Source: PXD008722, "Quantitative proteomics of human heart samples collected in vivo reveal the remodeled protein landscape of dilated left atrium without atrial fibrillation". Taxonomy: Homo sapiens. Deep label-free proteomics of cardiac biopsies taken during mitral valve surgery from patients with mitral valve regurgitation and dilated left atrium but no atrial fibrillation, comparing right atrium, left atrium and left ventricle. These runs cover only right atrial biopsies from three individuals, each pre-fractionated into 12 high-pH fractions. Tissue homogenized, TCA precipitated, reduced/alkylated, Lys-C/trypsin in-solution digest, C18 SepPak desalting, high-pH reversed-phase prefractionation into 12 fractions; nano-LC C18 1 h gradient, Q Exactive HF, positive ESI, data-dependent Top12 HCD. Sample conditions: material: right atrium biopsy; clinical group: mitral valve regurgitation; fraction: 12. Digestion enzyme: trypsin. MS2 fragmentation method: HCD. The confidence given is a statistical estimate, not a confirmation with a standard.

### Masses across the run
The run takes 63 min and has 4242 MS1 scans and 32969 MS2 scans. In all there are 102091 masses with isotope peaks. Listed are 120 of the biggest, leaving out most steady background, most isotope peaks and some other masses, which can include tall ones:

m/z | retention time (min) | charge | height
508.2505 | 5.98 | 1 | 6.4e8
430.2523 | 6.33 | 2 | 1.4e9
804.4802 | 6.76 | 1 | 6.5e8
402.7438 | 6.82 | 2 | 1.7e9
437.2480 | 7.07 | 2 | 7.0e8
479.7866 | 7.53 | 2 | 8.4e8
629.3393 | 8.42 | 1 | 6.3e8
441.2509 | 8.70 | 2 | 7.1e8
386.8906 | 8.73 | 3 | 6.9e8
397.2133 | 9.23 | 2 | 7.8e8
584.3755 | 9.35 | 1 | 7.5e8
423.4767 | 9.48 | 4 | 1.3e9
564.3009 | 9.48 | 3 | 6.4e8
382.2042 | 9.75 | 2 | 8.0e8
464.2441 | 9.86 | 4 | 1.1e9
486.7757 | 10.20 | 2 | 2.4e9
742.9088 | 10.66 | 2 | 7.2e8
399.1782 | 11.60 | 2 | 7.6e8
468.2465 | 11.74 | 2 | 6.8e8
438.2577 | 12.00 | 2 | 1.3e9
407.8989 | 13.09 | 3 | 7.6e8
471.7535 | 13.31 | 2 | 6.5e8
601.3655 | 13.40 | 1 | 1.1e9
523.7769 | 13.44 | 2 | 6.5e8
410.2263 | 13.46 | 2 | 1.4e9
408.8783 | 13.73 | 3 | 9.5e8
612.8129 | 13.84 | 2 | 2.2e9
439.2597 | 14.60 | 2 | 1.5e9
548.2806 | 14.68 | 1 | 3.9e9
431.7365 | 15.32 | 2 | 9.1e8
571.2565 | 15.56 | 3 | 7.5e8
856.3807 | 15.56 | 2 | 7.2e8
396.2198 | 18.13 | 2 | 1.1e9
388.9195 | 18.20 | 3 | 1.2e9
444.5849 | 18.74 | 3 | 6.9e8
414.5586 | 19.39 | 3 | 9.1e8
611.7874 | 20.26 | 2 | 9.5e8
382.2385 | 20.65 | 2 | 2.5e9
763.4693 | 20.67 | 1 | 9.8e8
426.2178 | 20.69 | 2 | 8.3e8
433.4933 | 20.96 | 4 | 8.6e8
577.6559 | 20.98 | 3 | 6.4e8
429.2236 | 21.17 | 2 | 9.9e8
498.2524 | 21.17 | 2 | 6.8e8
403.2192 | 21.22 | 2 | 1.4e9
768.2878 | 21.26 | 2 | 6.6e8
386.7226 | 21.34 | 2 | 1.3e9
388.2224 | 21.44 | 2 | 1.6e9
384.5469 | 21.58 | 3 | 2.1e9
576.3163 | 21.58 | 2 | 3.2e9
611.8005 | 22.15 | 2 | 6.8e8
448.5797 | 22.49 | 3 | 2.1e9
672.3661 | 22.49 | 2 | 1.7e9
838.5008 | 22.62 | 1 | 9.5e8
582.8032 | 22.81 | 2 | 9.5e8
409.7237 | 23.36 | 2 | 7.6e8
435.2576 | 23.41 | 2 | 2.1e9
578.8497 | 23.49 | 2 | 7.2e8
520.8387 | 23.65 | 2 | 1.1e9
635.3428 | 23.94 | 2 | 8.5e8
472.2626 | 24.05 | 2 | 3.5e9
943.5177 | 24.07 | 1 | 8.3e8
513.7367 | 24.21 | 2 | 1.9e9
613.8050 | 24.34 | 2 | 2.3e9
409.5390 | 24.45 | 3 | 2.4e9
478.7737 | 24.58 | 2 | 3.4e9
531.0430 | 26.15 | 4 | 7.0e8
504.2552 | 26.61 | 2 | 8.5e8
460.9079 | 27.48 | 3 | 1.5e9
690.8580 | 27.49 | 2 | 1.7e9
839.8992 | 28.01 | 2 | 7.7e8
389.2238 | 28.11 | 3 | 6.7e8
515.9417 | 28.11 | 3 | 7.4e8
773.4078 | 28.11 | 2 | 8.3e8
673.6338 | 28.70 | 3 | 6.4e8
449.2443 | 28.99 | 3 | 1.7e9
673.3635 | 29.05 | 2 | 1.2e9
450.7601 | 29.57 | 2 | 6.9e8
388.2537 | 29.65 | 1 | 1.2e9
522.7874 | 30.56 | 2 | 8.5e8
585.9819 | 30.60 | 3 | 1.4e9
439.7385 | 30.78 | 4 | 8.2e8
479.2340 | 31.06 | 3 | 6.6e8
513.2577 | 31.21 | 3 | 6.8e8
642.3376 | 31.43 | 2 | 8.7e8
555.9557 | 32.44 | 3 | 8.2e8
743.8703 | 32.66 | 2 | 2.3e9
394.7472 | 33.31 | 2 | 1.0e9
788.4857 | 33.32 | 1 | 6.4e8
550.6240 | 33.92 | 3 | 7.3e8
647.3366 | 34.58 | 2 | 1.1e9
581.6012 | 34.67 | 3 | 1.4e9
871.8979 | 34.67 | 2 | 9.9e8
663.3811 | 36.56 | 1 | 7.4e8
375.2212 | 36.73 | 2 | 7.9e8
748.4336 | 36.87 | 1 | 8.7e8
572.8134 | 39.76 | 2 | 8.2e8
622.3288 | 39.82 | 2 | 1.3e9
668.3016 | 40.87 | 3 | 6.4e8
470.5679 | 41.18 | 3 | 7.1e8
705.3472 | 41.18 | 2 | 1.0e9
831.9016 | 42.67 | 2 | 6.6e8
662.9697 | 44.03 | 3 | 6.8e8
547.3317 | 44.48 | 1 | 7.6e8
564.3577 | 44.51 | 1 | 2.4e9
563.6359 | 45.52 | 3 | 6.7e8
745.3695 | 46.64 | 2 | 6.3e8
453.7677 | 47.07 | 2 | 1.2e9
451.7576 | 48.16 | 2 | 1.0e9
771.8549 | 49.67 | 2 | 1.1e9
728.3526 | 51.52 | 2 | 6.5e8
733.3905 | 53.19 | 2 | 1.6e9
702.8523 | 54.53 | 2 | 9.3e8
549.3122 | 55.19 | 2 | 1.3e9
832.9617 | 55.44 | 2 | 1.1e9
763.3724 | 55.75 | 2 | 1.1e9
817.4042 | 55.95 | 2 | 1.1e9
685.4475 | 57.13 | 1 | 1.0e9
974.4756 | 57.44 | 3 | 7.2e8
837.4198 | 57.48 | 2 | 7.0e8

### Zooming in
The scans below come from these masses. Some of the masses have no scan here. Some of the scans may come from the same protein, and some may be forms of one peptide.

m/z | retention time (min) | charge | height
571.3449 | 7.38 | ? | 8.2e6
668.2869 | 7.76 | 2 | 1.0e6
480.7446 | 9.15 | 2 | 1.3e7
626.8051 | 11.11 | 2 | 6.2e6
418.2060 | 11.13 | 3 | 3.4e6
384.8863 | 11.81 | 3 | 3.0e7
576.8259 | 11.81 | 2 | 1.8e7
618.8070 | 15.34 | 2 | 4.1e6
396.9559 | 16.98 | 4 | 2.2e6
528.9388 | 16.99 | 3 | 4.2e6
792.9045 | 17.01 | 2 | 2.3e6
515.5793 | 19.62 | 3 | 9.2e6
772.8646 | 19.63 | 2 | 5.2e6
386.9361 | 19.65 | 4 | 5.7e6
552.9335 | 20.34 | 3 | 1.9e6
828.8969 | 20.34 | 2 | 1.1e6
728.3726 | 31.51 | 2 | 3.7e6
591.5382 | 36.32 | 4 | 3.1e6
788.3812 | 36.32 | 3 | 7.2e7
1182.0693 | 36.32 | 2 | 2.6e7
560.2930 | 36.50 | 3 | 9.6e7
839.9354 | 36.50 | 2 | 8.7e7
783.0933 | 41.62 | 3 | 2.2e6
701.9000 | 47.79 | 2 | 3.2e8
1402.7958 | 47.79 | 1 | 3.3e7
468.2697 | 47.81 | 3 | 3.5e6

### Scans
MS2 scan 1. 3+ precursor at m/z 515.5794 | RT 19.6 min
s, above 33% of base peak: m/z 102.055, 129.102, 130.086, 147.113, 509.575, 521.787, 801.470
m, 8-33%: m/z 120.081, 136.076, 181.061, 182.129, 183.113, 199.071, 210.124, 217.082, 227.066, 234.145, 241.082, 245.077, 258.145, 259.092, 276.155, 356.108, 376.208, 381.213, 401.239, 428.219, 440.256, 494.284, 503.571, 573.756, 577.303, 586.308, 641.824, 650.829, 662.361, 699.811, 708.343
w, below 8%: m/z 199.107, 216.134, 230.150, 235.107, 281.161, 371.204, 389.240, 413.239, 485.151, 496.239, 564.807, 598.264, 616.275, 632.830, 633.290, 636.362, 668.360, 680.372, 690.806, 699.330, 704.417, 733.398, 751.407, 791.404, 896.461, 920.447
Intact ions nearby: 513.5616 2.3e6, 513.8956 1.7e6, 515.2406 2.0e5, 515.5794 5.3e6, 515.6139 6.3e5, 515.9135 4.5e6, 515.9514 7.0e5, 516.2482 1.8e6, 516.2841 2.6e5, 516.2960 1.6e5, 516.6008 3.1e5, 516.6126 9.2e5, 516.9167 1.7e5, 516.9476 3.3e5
Putative peptide: EDEEYKRVDFSK
Estimated confidence: 99%
Ions assigned:
147.11	y(1)
234.15	y(2)
381.21	y(3)
496.24	y(4)
751.41	y(6)
376.21	y(6)++
440.26	y(7)++
521.79	y(8)++
586.31	y(9)++
650.83	y(10)++
708.34	y(11)++
245.08	b(2)
699.81	b(11)++
129.10	y(1)-H2O
130.09	y(1)-NH3
216.13	y(2)-H2O
577.30	y(5)-H2O
733.40	y(6)-H2O
641.82	y(10)-H2O++
227.07	b(2)-H2O
356.11	b(3)-H2O
485.15	b(4)-H2O
573.76	b(9)-H2O++
690.81	b(11)-H2O++
102.06	a(1)
217.08	a(2)
509.58	parent-H2O+++
235.11	int(FS)
241.08	int(EE-H2O)
259.09	int(EE)
371.20	int(RVD)
120.08	immonium F
136.08	immonium Y

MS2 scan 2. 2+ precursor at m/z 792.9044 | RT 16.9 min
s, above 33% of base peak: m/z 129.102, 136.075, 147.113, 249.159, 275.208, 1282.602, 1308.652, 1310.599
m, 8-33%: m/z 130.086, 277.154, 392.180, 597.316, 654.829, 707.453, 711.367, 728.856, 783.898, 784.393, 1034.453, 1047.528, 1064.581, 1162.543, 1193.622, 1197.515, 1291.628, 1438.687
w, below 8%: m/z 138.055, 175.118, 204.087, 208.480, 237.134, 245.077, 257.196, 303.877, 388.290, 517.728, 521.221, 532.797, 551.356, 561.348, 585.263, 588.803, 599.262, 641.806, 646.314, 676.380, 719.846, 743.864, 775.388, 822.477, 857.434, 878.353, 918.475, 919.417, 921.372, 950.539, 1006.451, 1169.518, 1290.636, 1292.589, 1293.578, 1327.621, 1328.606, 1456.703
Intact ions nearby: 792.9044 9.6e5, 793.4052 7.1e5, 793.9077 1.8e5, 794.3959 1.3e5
Putative peptide: YIDENQDRYIKK
Estimated confidence: 99%
Ions assigned:
147.11	y(1)
275.21	y(2)
388.29	y(3)
551.36	y(4)
707.45	y(5)
822.48	y(6)
950.54	y(7)
1064.58	y(8)
532.80	y(8)++
1193.62	y(9)
597.32	y(9)++
1308.65	y(10)
654.83	y(10)++
711.37	y(11)++
277.15	b(2)
392.18	b(3)
521.22	b(4)
878.35	b(7)
1034.45	b(8)
517.73	b(8)++
1197.52	b(9)
599.26	b(9)++
1310.60	b(10)
1438.69	b(11)
719.85	b(11)++
129.10	y(1)-H2O
130.09	y(1)-NH3
257.20	y(2)-H2O
588.80	y(9)-NH3++
1290.64	y(10)-H2O
1291.63	y(10)-NH3
646.31	y(10)-NH3++
1292.59	b(10)-H2O
1293.58	b(10)-NH3
249.16	a(2)
1006.45	a(8)
1169.52	a(9)
1282.60	a(10)
783.90	parent-H2O++
784.39	parent-NH3++
245.08	int(DE)
561.35	int(RYIK)
136.08	immonium Y

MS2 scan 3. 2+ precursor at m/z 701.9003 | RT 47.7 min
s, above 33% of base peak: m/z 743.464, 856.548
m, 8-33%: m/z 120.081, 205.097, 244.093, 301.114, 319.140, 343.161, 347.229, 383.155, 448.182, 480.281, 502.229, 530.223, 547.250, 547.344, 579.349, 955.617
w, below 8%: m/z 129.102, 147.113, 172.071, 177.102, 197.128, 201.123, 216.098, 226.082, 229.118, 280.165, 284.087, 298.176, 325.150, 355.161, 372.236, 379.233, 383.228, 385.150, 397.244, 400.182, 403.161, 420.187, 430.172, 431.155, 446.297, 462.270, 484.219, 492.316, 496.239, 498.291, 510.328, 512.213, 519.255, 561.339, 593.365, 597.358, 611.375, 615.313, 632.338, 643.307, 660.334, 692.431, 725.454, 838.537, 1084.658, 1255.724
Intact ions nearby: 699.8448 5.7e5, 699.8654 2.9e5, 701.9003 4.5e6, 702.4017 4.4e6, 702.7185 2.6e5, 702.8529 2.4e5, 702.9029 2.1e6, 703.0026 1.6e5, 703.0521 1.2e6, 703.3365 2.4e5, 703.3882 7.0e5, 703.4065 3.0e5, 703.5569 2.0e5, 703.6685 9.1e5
Putative peptide: FGNEVIPVTVTVK
Estimated confidence: 99%
Ions assigned:
147.11	y(1)
347.23	y(3)
446.30	y(4)
547.34	y(5)
743.46	y(7)
372.24	y(7)++
856.55	y(8)
955.62	y(9)
1084.66	y(10)
1255.72	y(12)
205.10	b(2)
319.14	b(3)
448.18	b(4)
547.25	b(5)
660.33	b(6)
129.10	y(1)-H2O
725.45	y(7)-H2O
838.54	y(8)-H2O
430.17	b(4)-H2O
431.16	b(4)-NH3
530.22	b(5)-NH3
643.31	b(6)-NH3
177.10	a(2)
420.19	a(4)
519.26	a(5)
632.34	a(6)
172.07	int(GN)
197.13	int(PV)
201.12	int(VT)
216.10	int(NE-CO)
226.08	int(NE-H2O)
229.12	int(EV)
244.09	int(NE)
280.17	int(PVT-H2O)
298.18	int(PVT)
301.11	int(GNE)
325.15	int(NEV-H2O)
343.16	int(NEV)
397.24	int(PVTV)
400.18	int(GNEV)
498.29	int(PVTVT)
597.36	int(PVTVTV)
120.08	immonium F

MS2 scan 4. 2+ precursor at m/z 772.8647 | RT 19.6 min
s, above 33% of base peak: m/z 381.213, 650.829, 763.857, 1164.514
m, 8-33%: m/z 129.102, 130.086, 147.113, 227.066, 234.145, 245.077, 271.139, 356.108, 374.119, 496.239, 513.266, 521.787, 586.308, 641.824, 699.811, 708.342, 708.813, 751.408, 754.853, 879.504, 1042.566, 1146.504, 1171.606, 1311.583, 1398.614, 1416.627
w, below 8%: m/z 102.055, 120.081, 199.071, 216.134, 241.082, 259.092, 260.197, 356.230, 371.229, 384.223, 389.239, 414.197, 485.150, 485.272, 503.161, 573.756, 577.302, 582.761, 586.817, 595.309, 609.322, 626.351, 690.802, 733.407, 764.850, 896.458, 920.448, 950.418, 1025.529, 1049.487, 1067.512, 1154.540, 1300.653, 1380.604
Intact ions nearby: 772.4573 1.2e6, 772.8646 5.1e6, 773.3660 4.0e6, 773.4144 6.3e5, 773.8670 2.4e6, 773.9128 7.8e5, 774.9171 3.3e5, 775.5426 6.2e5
Same neutral mass as scan 1, at another charge and at about the same time. Recurring here: scan 1's y(2), y(3), y(4), y(6), y(8)++, y(9)++, y(10)++ and y(11)++.
Putative peptide: EDEEYKRVDFSK
Estimated confidence: 99%
Ions assigned:
147.11	y(1)
234.15	y(2)
381.21	y(3)
496.24	y(4)
595.31	y(5)
751.41	y(6)
879.50	y(7)
1042.57	y(8)
521.79	y(8)++
1171.61	y(9)
586.31	y(9)++
1300.65	y(10)
650.83	y(10)++
708.34	y(11)++
245.08	b(2)
374.12	b(3)
503.16	b(4)
950.42	b(7)
1049.49	b(8)
1164.51	b(9)
582.76	b(9)++
1311.58	b(10)
1398.61	b(11)
699.81	b(11)++
129.10	y(1)-H2O
130.09	y(1)-NH3
216.13	y(2)-H2O
577.30	y(5)-H2O
641.82	y(10)-H2O++
227.07	b(2)-H2O
356.11	b(3)-H2O
485.15	b(4)-H2O
1146.50	b(9)-H2O
573.76	b(9)-H2O++
1380.60	b(11)-H2O
690.80	b(11)-H2O++
102.06	a(1)
763.86	parent-H2O++
241.08	int(EE-H2O)
259.09	int(EE)
120.08	immonium F

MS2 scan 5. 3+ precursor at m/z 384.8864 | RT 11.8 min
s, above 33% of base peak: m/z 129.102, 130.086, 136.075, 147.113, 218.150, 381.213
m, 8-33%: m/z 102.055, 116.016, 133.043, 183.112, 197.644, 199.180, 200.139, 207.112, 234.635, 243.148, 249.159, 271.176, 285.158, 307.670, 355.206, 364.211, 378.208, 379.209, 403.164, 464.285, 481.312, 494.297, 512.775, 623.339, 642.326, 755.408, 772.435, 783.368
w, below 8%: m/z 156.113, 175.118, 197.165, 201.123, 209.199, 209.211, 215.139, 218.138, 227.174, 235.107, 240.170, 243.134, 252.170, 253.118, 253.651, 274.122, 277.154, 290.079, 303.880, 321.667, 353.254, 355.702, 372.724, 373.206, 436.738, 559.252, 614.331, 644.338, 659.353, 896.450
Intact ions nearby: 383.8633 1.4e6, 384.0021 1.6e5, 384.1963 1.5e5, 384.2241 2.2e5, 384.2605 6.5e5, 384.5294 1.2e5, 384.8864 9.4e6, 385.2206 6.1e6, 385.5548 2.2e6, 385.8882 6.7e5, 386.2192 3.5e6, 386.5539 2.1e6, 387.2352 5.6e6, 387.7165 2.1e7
Putative peptide: KKIC(cam)ELYAK
Estimated confidence: 50%
Other possibilities: KKLC(cam)ELYAK (50%)
Mass alone cannot separate the I and L versions.
Ions assigned (first sequence):
147.11	y(1)
218.15	y(2)
381.21	y(3)
494.30	y(4)
623.34	y(5)
783.37	y(6)
896.45	y(7)
512.78	y(8)++
129.10	b(2)++
659.35	b(5)
772.44	b(6)
130.09	y(1)-NH3
200.14	y(2)-H2O
201.12	y(2)-NH3
240.17	b(2)-NH3
353.25	b(3)-NH3
642.33	b(5)-NH3
321.67	b(5)-NH3++
755.41	b(6)-NH3
378.21	b(6)-NH3++
379.21	parent-NH3+++
207.11	int(YA-CO)
215.14	int(EL-CO)
235.11	int(YA)
243.13	int(EL)
249.16	int(LY-CO)
274.12	int(IC(cam))
277.15	int(LY)
290.08	int(C(cam)E)
403.16	int(IC(cam)E)
102.06	immonium E
133.04	immonium C(cam)
136.08	immonium Y

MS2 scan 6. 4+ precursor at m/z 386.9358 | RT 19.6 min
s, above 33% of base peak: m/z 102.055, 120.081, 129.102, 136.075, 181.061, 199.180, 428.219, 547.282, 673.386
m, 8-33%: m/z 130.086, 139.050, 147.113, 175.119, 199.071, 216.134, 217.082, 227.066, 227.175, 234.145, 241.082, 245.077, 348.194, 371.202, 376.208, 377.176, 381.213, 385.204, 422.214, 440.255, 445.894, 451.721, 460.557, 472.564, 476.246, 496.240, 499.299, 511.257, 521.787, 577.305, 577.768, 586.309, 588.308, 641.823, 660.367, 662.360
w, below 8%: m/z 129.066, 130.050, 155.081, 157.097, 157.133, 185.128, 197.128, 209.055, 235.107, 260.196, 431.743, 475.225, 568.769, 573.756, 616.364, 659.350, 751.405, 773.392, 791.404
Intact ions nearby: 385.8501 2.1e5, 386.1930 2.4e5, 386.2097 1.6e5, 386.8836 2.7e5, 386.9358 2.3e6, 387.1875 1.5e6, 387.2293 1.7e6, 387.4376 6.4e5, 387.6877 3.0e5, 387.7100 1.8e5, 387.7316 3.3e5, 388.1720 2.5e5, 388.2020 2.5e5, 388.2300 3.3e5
The same neutral mass as scan 4, at another charge and at about the same time. Recurring here: that scan's b(2), y(1), y(2), y(3), y(4), y(6), y(8)++ and y(9)++.
Putative peptide: EDEEYKRVDFSK
Estimated confidence: 99%
Ions assigned:
147.11	y(1)
234.15	y(2)
381.21	y(3)
496.24	y(4)
751.41	y(6)
376.21	y(6)++
440.26	y(7)++
521.79	y(8)++
348.19	y(8)+++
586.31	y(9)++
472.56	y(11)+++
245.08	b(2)
129.10	y(1)-H2O
130.09	y(1)-NH3
216.13	y(2)-H2O
431.74	y(7)-NH3++
641.82	y(10)-H2O++
227.07	b(2)-H2O
573.76	b(9)-H2O++
102.06	a(1)
217.08	a(2)
371.20	int(RVD)
499.30	int(KRVD)
577.31	int(EYKR)
120.08	immonium F
136.08	immonium Y

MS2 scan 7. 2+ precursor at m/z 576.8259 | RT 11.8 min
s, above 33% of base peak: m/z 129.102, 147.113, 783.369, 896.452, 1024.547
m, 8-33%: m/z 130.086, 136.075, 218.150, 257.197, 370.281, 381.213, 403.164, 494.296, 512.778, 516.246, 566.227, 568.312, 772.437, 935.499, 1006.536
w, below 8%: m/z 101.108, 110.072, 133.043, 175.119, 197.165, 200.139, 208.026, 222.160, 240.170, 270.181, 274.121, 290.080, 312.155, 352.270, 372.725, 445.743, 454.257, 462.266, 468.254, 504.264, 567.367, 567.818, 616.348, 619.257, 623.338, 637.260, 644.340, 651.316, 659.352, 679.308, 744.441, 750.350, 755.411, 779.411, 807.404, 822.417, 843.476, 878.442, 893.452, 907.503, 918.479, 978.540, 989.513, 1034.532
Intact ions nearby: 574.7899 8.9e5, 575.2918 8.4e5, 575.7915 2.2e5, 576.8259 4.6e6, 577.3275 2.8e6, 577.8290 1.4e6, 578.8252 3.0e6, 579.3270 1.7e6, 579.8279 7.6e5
Putative peptide: KKIC(cam)ELYAK
Estimated confidence: 50%
Other possibilities: KKLC(cam)ELYAK (50%)
Mass alone cannot separate the I and L versions.
Ions assigned (first sequence):
147.11	y(1)
218.15	y(2)
381.21	y(3)
494.30	y(4)
623.34	y(5)
783.37	y(6)
896.45	y(7)
1024.55	y(8)
512.78	y(8)++
257.20	b(2)
370.28	b(3)
659.35	b(5)
772.44	b(6)
935.50	b(7)
468.25	b(7)++
1006.54	b(8)
129.10	y(1)-H2O
130.09	y(1)-NH3
200.14	y(2)-H2O
878.44	y(7)-H2O
504.26	y(8)-NH3++
240.17	b(2)-NH3
352.27	b(3)-H2O
755.41	b(6)-NH3
918.48	b(7)-NH3
989.51	b(8)-NH3
101.11	a(1)
744.44	a(6)
907.50	a(7)
978.54	a(8)
567.82	parent-H2O++
568.31	parent-NH3++
274.12	int(IC(cam))
290.08	int(C(cam)E)
403.16	int(IC(cam)E)
516.25	int(IC(cam)EL)
566.23	int(C(cam)ELY)
133.04	immonium C(cam)
136.08	immonium Y

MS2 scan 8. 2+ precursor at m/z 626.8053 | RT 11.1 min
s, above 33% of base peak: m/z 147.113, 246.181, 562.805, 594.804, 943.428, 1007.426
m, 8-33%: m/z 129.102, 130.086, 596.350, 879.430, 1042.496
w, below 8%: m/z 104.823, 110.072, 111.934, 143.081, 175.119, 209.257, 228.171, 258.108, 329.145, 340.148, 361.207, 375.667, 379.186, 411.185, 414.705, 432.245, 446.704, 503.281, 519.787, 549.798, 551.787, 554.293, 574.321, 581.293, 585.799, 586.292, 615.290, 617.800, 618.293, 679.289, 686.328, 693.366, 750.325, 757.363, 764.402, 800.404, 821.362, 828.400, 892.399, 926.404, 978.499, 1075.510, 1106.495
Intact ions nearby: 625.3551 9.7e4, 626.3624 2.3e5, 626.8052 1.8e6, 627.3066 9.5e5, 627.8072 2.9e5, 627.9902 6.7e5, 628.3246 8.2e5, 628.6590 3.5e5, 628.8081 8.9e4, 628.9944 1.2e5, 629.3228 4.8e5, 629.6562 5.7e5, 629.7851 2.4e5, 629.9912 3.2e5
Putative peptide: RM(ox)M(ox)EVAAADVK
Estimated confidence: 99%
Ions assigned:
147.11	y(1)
246.18	y(2)
361.21	y(3)
432.25	y(4)
503.28	y(5)
574.32	y(6)
679.29	b(5)
340.15	b(5)++
750.33	b(6)
375.67	b(6)++
821.36	b(7)
411.19	b(7)++
892.40	b(8)
446.70	b(8)++
1007.43	b(9)
1106.50	b(10)
129.10	y(1)-H2O
130.09	y(1)-NH3
228.17	y(2)-H2O
615.29	b(5)-CH4SO
686.33	b(6)-CH4SO
757.36	b(7)-CH4SO
828.40	b(8)-CH4SO
943.43	b(9)-CH4SO
1042.50	b(10)-CH4SO
594.80	parent-CH4SO++
617.80	parent-H2O++
618.29	parent-NH3++
258.11	int(AAD)
329.15	int(AAAD)

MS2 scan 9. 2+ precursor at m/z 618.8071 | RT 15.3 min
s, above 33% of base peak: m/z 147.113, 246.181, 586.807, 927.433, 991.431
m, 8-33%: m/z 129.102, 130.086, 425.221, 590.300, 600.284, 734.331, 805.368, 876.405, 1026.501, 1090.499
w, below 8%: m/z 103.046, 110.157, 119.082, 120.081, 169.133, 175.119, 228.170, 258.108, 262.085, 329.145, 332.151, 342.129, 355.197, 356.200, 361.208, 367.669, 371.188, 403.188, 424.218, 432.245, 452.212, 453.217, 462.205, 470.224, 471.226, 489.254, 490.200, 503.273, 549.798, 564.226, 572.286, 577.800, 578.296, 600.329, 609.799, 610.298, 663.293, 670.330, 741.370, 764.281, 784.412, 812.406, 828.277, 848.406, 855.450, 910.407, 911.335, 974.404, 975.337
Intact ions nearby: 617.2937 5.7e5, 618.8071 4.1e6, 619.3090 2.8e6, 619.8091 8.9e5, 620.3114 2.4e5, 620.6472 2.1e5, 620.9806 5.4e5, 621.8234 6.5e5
Against scan 8, the neutral mass is about 16.00 Da lighter. Recurring here: scan 8's y(1), y(2), y(3) and y(4). Moved by the same mass, divided by the ion's charge: scan 8's b(5) to 663.29, b(5)++ to 332.15, b(6) to 734.33, b(6)++ to 367.67, b(7) to 805.37.
Putative peptide: RMM(ox)EVAAADVK
Estimated confidence: 60%
Other possibilities: RM(ox)MEVAAADVK (40%)
The site of the modification is ambiguous.
Ions assigned (first sequence):
147.11	y(1)
246.18	y(2)
361.21	y(3)
432.25	y(4)
564.23	b(4)
663.29	b(5)
332.15	b(5)++
734.33	b(6)
367.67	b(6)++
805.37	b(7)
403.19	b(7)++
876.41	b(8)
991.43	b(9)
1090.50	b(10)
129.10	y(1)-H2O
130.09	y(1)-NH3
228.17	y(2)-H2O
784.41	y(8)-H2O
371.19	b(3)-CH4SO
670.33	b(6)-CH4SO
741.37	b(7)-CH4SO
812.41	b(8)-CH4SO
927.43	b(9)-CH4SO
974.40	b(9)-NH3
1026.50	b(10)-CH4SO
848.41	a(8)
586.81	parent-CH4SO++
609.80	parent-H2O++
610.30	parent-NH3++
258.11	int(AAD)
329.15	int(AAAD)

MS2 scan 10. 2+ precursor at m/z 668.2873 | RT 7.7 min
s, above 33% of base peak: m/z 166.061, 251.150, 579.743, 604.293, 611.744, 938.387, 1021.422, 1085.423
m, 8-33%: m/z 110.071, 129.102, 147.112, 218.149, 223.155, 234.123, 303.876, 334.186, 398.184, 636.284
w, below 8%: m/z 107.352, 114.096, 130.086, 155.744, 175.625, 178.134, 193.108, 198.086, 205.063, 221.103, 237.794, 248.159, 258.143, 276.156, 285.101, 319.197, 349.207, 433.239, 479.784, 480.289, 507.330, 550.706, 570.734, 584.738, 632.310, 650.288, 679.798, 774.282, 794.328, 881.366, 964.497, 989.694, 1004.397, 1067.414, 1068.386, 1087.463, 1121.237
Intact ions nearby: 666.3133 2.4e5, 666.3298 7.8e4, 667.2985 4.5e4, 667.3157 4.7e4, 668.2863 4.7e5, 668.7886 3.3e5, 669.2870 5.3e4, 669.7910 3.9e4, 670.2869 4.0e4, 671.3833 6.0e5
Putative peptide: no peptide assigned

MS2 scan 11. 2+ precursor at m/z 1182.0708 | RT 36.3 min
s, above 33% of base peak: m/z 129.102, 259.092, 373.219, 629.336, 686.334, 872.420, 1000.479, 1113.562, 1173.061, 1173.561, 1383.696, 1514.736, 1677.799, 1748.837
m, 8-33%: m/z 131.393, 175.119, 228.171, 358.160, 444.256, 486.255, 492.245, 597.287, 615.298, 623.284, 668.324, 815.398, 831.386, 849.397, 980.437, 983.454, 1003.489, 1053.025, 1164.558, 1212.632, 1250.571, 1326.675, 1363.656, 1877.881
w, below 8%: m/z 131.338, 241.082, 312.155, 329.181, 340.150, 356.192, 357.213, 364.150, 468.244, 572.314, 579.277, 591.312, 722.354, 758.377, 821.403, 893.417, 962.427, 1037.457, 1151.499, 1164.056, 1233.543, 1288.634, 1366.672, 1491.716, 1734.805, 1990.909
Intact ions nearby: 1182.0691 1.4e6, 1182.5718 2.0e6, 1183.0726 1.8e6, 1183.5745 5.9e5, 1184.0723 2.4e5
Putative peptide: EEVKEAYMGNVLQGGEGQAPTR
Estimated confidence: 99%
Ions assigned:
175.12	y(1)
373.22	y(3)
444.26	y(4)
572.31	y(5)
629.34	y(6)
758.38	y(7)
815.40	y(8)
872.42	y(9)
1000.48	y(10)
1113.56	y(11)
1212.63	y(12)
1326.68	y(13)
1383.70	y(14)
1514.74	y(15)
1677.80	y(16)
1748.84	y(17)
1877.88	y(18)
1003.49	y(19)++
1053.03	y(20)++
259.09	b(2)
358.16	b(3)
486.26	b(4)
615.30	b(5)
686.33	b(6)
849.40	b(7)
980.44	b(8)
1037.46	b(9)
1151.50	b(10)
1250.57	b(11)
1363.66	b(12)
1491.72	b(13)
1734.81	b(16)
1990.91	b(19)
356.19	y(3)-NH3
983.45	y(10)-NH3
1366.67	y(14)-NH3
241.08	b(2)-H2O
340.15	b(3)-H2O
468.24	b(4)-H2O
597.29	b(5)-H2O
668.32	b(6)-H2O
831.39	b(7)-H2O
962.43	b(8)-H2O
1233.54	b(11)-NH3
821.40	a(7)
1173.06	parent-H2O++
1173.56	parent-NH3++
228.17	int(VK)
329.18	int(KEA)
357.21	int(EVK)
364.15	int(EAY)
492.25	int(KEAY)

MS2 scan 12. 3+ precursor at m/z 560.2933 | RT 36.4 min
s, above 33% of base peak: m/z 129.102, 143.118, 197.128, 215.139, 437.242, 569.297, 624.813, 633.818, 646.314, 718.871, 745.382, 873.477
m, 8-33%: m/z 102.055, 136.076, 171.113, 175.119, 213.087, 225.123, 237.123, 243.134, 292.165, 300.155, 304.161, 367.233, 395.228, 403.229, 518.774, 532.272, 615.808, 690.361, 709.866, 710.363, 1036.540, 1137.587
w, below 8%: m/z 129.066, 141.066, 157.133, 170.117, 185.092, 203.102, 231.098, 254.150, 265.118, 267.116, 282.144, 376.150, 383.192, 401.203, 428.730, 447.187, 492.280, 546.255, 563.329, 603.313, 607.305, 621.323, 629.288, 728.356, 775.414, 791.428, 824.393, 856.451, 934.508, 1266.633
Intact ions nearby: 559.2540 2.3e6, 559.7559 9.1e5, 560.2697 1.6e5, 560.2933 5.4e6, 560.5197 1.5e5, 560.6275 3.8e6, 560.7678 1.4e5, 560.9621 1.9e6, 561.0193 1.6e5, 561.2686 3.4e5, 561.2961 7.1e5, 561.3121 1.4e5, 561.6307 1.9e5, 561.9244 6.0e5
Putative peptide: ELGLETYKVNEVER
Estimated confidence: 99%
Ions assigned:
175.12	y(1)
304.16	y(2)
403.23	y(3)
532.27	y(4)
646.31	y(5)
745.38	y(6)
873.48	y(7)
437.24	y(7)++
1036.54	y(8)
518.77	y(8)++
1137.59	y(9)
569.30	y(9)++
1266.63	y(10)
633.82	y(10)++
690.36	y(11)++
718.87	y(12)++
775.41	y(13)++
243.13	b(2)
300.16	b(3)
629.29	y(5)-NH3
728.36	y(6)-NH3
856.45	y(7)-NH3
428.73	y(7)-NH3++
624.81	y(10)-H2O++
709.87	y(12)-H2O++
710.36	y(12)-NH3++
225.12	b(2)-H2O
282.14	b(3)-H2O
395.23	b(4)-H2O
102.06	a(1)
215.14	a(2)
143.12	int(LG-CO)
171.11	int(LG)
203.10	int(ET-CO)
213.09	int(ET-H2O)
231.10	int(ET)
237.12	int(TY-CO)
265.12	int(TY)
292.17	int(YK)
401.20	int(GLET)
492.28	int(TYKV)
136.08	immonium Y

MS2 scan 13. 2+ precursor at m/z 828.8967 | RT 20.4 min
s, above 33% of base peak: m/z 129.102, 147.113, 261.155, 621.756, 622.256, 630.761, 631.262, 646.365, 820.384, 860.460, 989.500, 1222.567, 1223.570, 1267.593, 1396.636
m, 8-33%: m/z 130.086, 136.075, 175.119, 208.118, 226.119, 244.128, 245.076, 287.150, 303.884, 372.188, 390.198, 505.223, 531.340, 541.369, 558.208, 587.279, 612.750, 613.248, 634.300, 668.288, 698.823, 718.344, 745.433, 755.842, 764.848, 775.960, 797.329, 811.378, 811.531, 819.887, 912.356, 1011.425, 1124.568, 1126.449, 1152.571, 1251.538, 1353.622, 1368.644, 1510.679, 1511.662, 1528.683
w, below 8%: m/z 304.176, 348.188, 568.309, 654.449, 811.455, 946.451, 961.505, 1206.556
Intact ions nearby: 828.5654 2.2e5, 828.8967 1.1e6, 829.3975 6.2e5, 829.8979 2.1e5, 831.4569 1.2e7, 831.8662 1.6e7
Putative peptide: FRKVDVDEYDENK
Estimated confidence: 99%
Ions assigned:
147.11	y(1)
261.16	y(2)
390.20	y(3)
505.22	y(4)
668.29	y(5)
797.33	y(6)
912.36	y(7)
1011.43	y(8)
1126.45	y(9)
1353.62	y(11)
304.18	b(2)
531.34	b(4)
646.37	b(5)
745.43	b(6)
860.46	b(7)
989.50	b(8)
1152.57	b(9)
1267.59	b(10)
634.30	b(10)++
1396.64	b(11)
698.82	b(11)++
1510.68	b(12)
755.84	b(12)++
129.10	y(1)-H2O
130.09	y(1)-NH3
244.13	y(2)-NH3
372.19	y(3)-H2O
287.15	b(2)-NH3
961.51	a(8)
1124.57	a(9)
1368.64	a(11)
819.89	parent-H2O++
820.38	parent-NH3++
245.08	int(DE)
136.08	immonium Y

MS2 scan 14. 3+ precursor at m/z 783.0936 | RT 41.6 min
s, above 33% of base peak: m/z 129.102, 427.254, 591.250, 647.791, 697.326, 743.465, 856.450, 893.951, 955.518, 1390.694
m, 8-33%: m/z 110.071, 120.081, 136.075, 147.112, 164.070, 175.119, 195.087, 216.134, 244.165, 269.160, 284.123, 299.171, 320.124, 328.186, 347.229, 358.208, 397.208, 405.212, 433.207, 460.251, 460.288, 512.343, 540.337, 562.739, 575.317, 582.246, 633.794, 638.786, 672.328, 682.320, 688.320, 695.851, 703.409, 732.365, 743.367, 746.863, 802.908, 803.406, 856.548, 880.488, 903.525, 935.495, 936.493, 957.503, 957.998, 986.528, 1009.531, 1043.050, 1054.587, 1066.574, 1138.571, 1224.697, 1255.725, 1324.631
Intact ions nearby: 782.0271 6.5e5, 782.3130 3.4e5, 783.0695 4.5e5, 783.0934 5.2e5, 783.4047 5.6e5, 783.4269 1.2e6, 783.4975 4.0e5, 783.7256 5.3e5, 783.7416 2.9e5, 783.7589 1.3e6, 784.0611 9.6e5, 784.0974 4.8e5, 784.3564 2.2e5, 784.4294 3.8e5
Putative peptide: SKAAW(ox)EAGKFGNEVIPVTVTVK
Estimated confidence: 35%
Ions assigned:
147.11	y(1)
347.23	y(3)
743.47	y(7)
856.55	y(8)
1255.73	y(12)
1066.57	y(20)++
216.13	b(2)
358.21	b(4)
802.91	b(15)++
129.10	y(1)-H2O
986.53	y(18)-H2O++
269.16	b(3)-H2O
688.32	b(13)-NH3++
120.08	immonium F
803.41	b(15)++ 13C

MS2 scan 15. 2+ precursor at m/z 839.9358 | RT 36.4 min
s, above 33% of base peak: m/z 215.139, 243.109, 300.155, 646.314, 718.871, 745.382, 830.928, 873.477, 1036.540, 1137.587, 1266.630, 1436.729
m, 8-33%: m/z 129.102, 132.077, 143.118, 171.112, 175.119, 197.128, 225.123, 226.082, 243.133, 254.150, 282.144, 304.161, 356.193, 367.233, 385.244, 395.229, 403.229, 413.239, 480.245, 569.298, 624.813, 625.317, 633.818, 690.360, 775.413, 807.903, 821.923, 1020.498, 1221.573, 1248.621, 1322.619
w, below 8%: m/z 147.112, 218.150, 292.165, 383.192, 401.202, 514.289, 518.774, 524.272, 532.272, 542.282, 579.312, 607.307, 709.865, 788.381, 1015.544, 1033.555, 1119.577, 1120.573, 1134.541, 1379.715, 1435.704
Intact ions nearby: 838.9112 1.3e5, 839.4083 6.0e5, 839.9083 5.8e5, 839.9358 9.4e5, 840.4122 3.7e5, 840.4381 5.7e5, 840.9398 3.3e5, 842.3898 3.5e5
Same neutral mass as scan 12, in a different charge state and at about the same time. Shared peaks include scan 12's y(8)++, y(9), y(9)++, y(10), y(10)++, y(11)++, y(12)++ and y(13)++.
Putative peptide: ELGLETYKVNEVER
Estimated confidence: 99%
Ions assigned:
175.12	y(1)
304.16	y(2)
403.23	y(3)
532.27	y(4)
646.31	y(5)
745.38	y(6)
873.48	y(7)
1036.54	y(8)
518.77	y(8)++
1137.59	y(9)
569.30	y(9)++
1266.63	y(10)
633.82	y(10)++
1379.72	y(11)
690.36	y(11)++
1436.73	y(12)
718.87	y(12)++
775.41	y(13)++
243.13	b(2)
300.16	b(3)
413.24	b(4)
542.28	b(5)
1033.56	b(9)
1119.58	y(9)-H2O
1248.62	y(10)-H2O
624.81	y(10)-H2O++
709.87	y(12)-H2O++
225.12	b(2)-H2O
282.14	b(3)-H2O
395.23	b(4)-H2O
524.27	b(5)-H2O
625.32	b(6)-H2O
788.38	b(7)-H2O
1015.54	b(9)-H2O
215.14	a(2)
385.24	a(4)
514.29	a(5)
830.93	parent-H2O++
143.12	int(LG-CO)
171.11	int(LG)
292.17	int(YK)
401.20	int(GLET)
1120.57	y(9)-H2O 13C

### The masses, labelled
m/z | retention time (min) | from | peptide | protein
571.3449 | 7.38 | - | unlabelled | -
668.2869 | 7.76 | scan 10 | unlabelled | -
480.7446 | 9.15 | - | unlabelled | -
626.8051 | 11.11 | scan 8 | RM(ox)M(ox)EVAAADVK | CNDP2
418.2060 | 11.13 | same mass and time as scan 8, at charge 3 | RM(ox)M(ox)EVAAADVK | CNDP2
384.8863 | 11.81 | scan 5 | KKIC(cam)ELYAK (I or L uncertain) | MAOB (or a close relative)
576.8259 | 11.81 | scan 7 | KKIC(cam)ELYAK (I or L uncertain) | MAOB (or a close relative)
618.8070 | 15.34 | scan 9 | RMM(ox)EVAAADVK (site uncertain) | CNDP2
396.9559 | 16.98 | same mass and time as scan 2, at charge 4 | YIDENQDRYIKK | CNDP2
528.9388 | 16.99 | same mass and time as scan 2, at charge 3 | YIDENQDRYIKK | CNDP2
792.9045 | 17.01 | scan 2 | YIDENQDRYIKK | CNDP2
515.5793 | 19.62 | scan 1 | EDEEYKRVDFSK | ACAT1
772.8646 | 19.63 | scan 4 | EDEEYKRVDFSK | ACAT1
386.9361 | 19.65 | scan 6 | EDEEYKRVDFSK | ACAT1
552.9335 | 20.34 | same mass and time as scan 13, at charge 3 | FRKVDVDEYDENK | ARPC5
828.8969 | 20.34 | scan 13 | FRKVDVDEYDENK | ARPC5
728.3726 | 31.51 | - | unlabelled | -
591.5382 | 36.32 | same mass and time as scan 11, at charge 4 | EEVKEAYMGNVLQGGEGQAPTR | ACAT1
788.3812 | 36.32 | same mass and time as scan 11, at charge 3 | EEVKEAYMGNVLQGGEGQAPTR | ACAT1
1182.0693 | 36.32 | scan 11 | EEVKEAYMGNVLQGGEGQAPTR | ACAT1
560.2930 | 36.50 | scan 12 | ELGLETYKVNEVER | MAOB
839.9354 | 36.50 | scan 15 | ELGLETYKVNEVER | MAOB
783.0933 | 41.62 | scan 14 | SKAAW(ox)EAGKFGNEVIPVTVTVK (only a guess) | ACAT1, if the peptide is right
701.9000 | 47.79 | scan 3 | FGNEVIPVTVTVK | ACAT1
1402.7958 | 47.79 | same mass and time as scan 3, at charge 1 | FGNEVIPVTVTVK | ACAT1
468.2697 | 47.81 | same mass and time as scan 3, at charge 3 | FGNEVIPVTVTVK | ACAT1

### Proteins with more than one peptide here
- Scans 1, 3, 4, 6 and 11: 3 peptides of Acetyl-CoA acetyltransferase, mitochondrial (ACAT1, P24752). These scans cover residues 84-105, 231-243 and 252-263 of its 427 residues. Scan 14 may belong here too.
- Scans 2, 8 and 9: 2 peptides of Cytosolic non-specific dipeptidase (CNDP2, Q96KP4). These scans cover residues 10-21 and 43-53 of its 475 residues.
- Scans 5, 7, 12 and 15: 2 peptides of Amine oxidase [flavin-containing] B (MAOB, P27338). These scans cover residues 74-87 and 362-370 of its 520 residues. 1 of the peptides could also come from a close relative.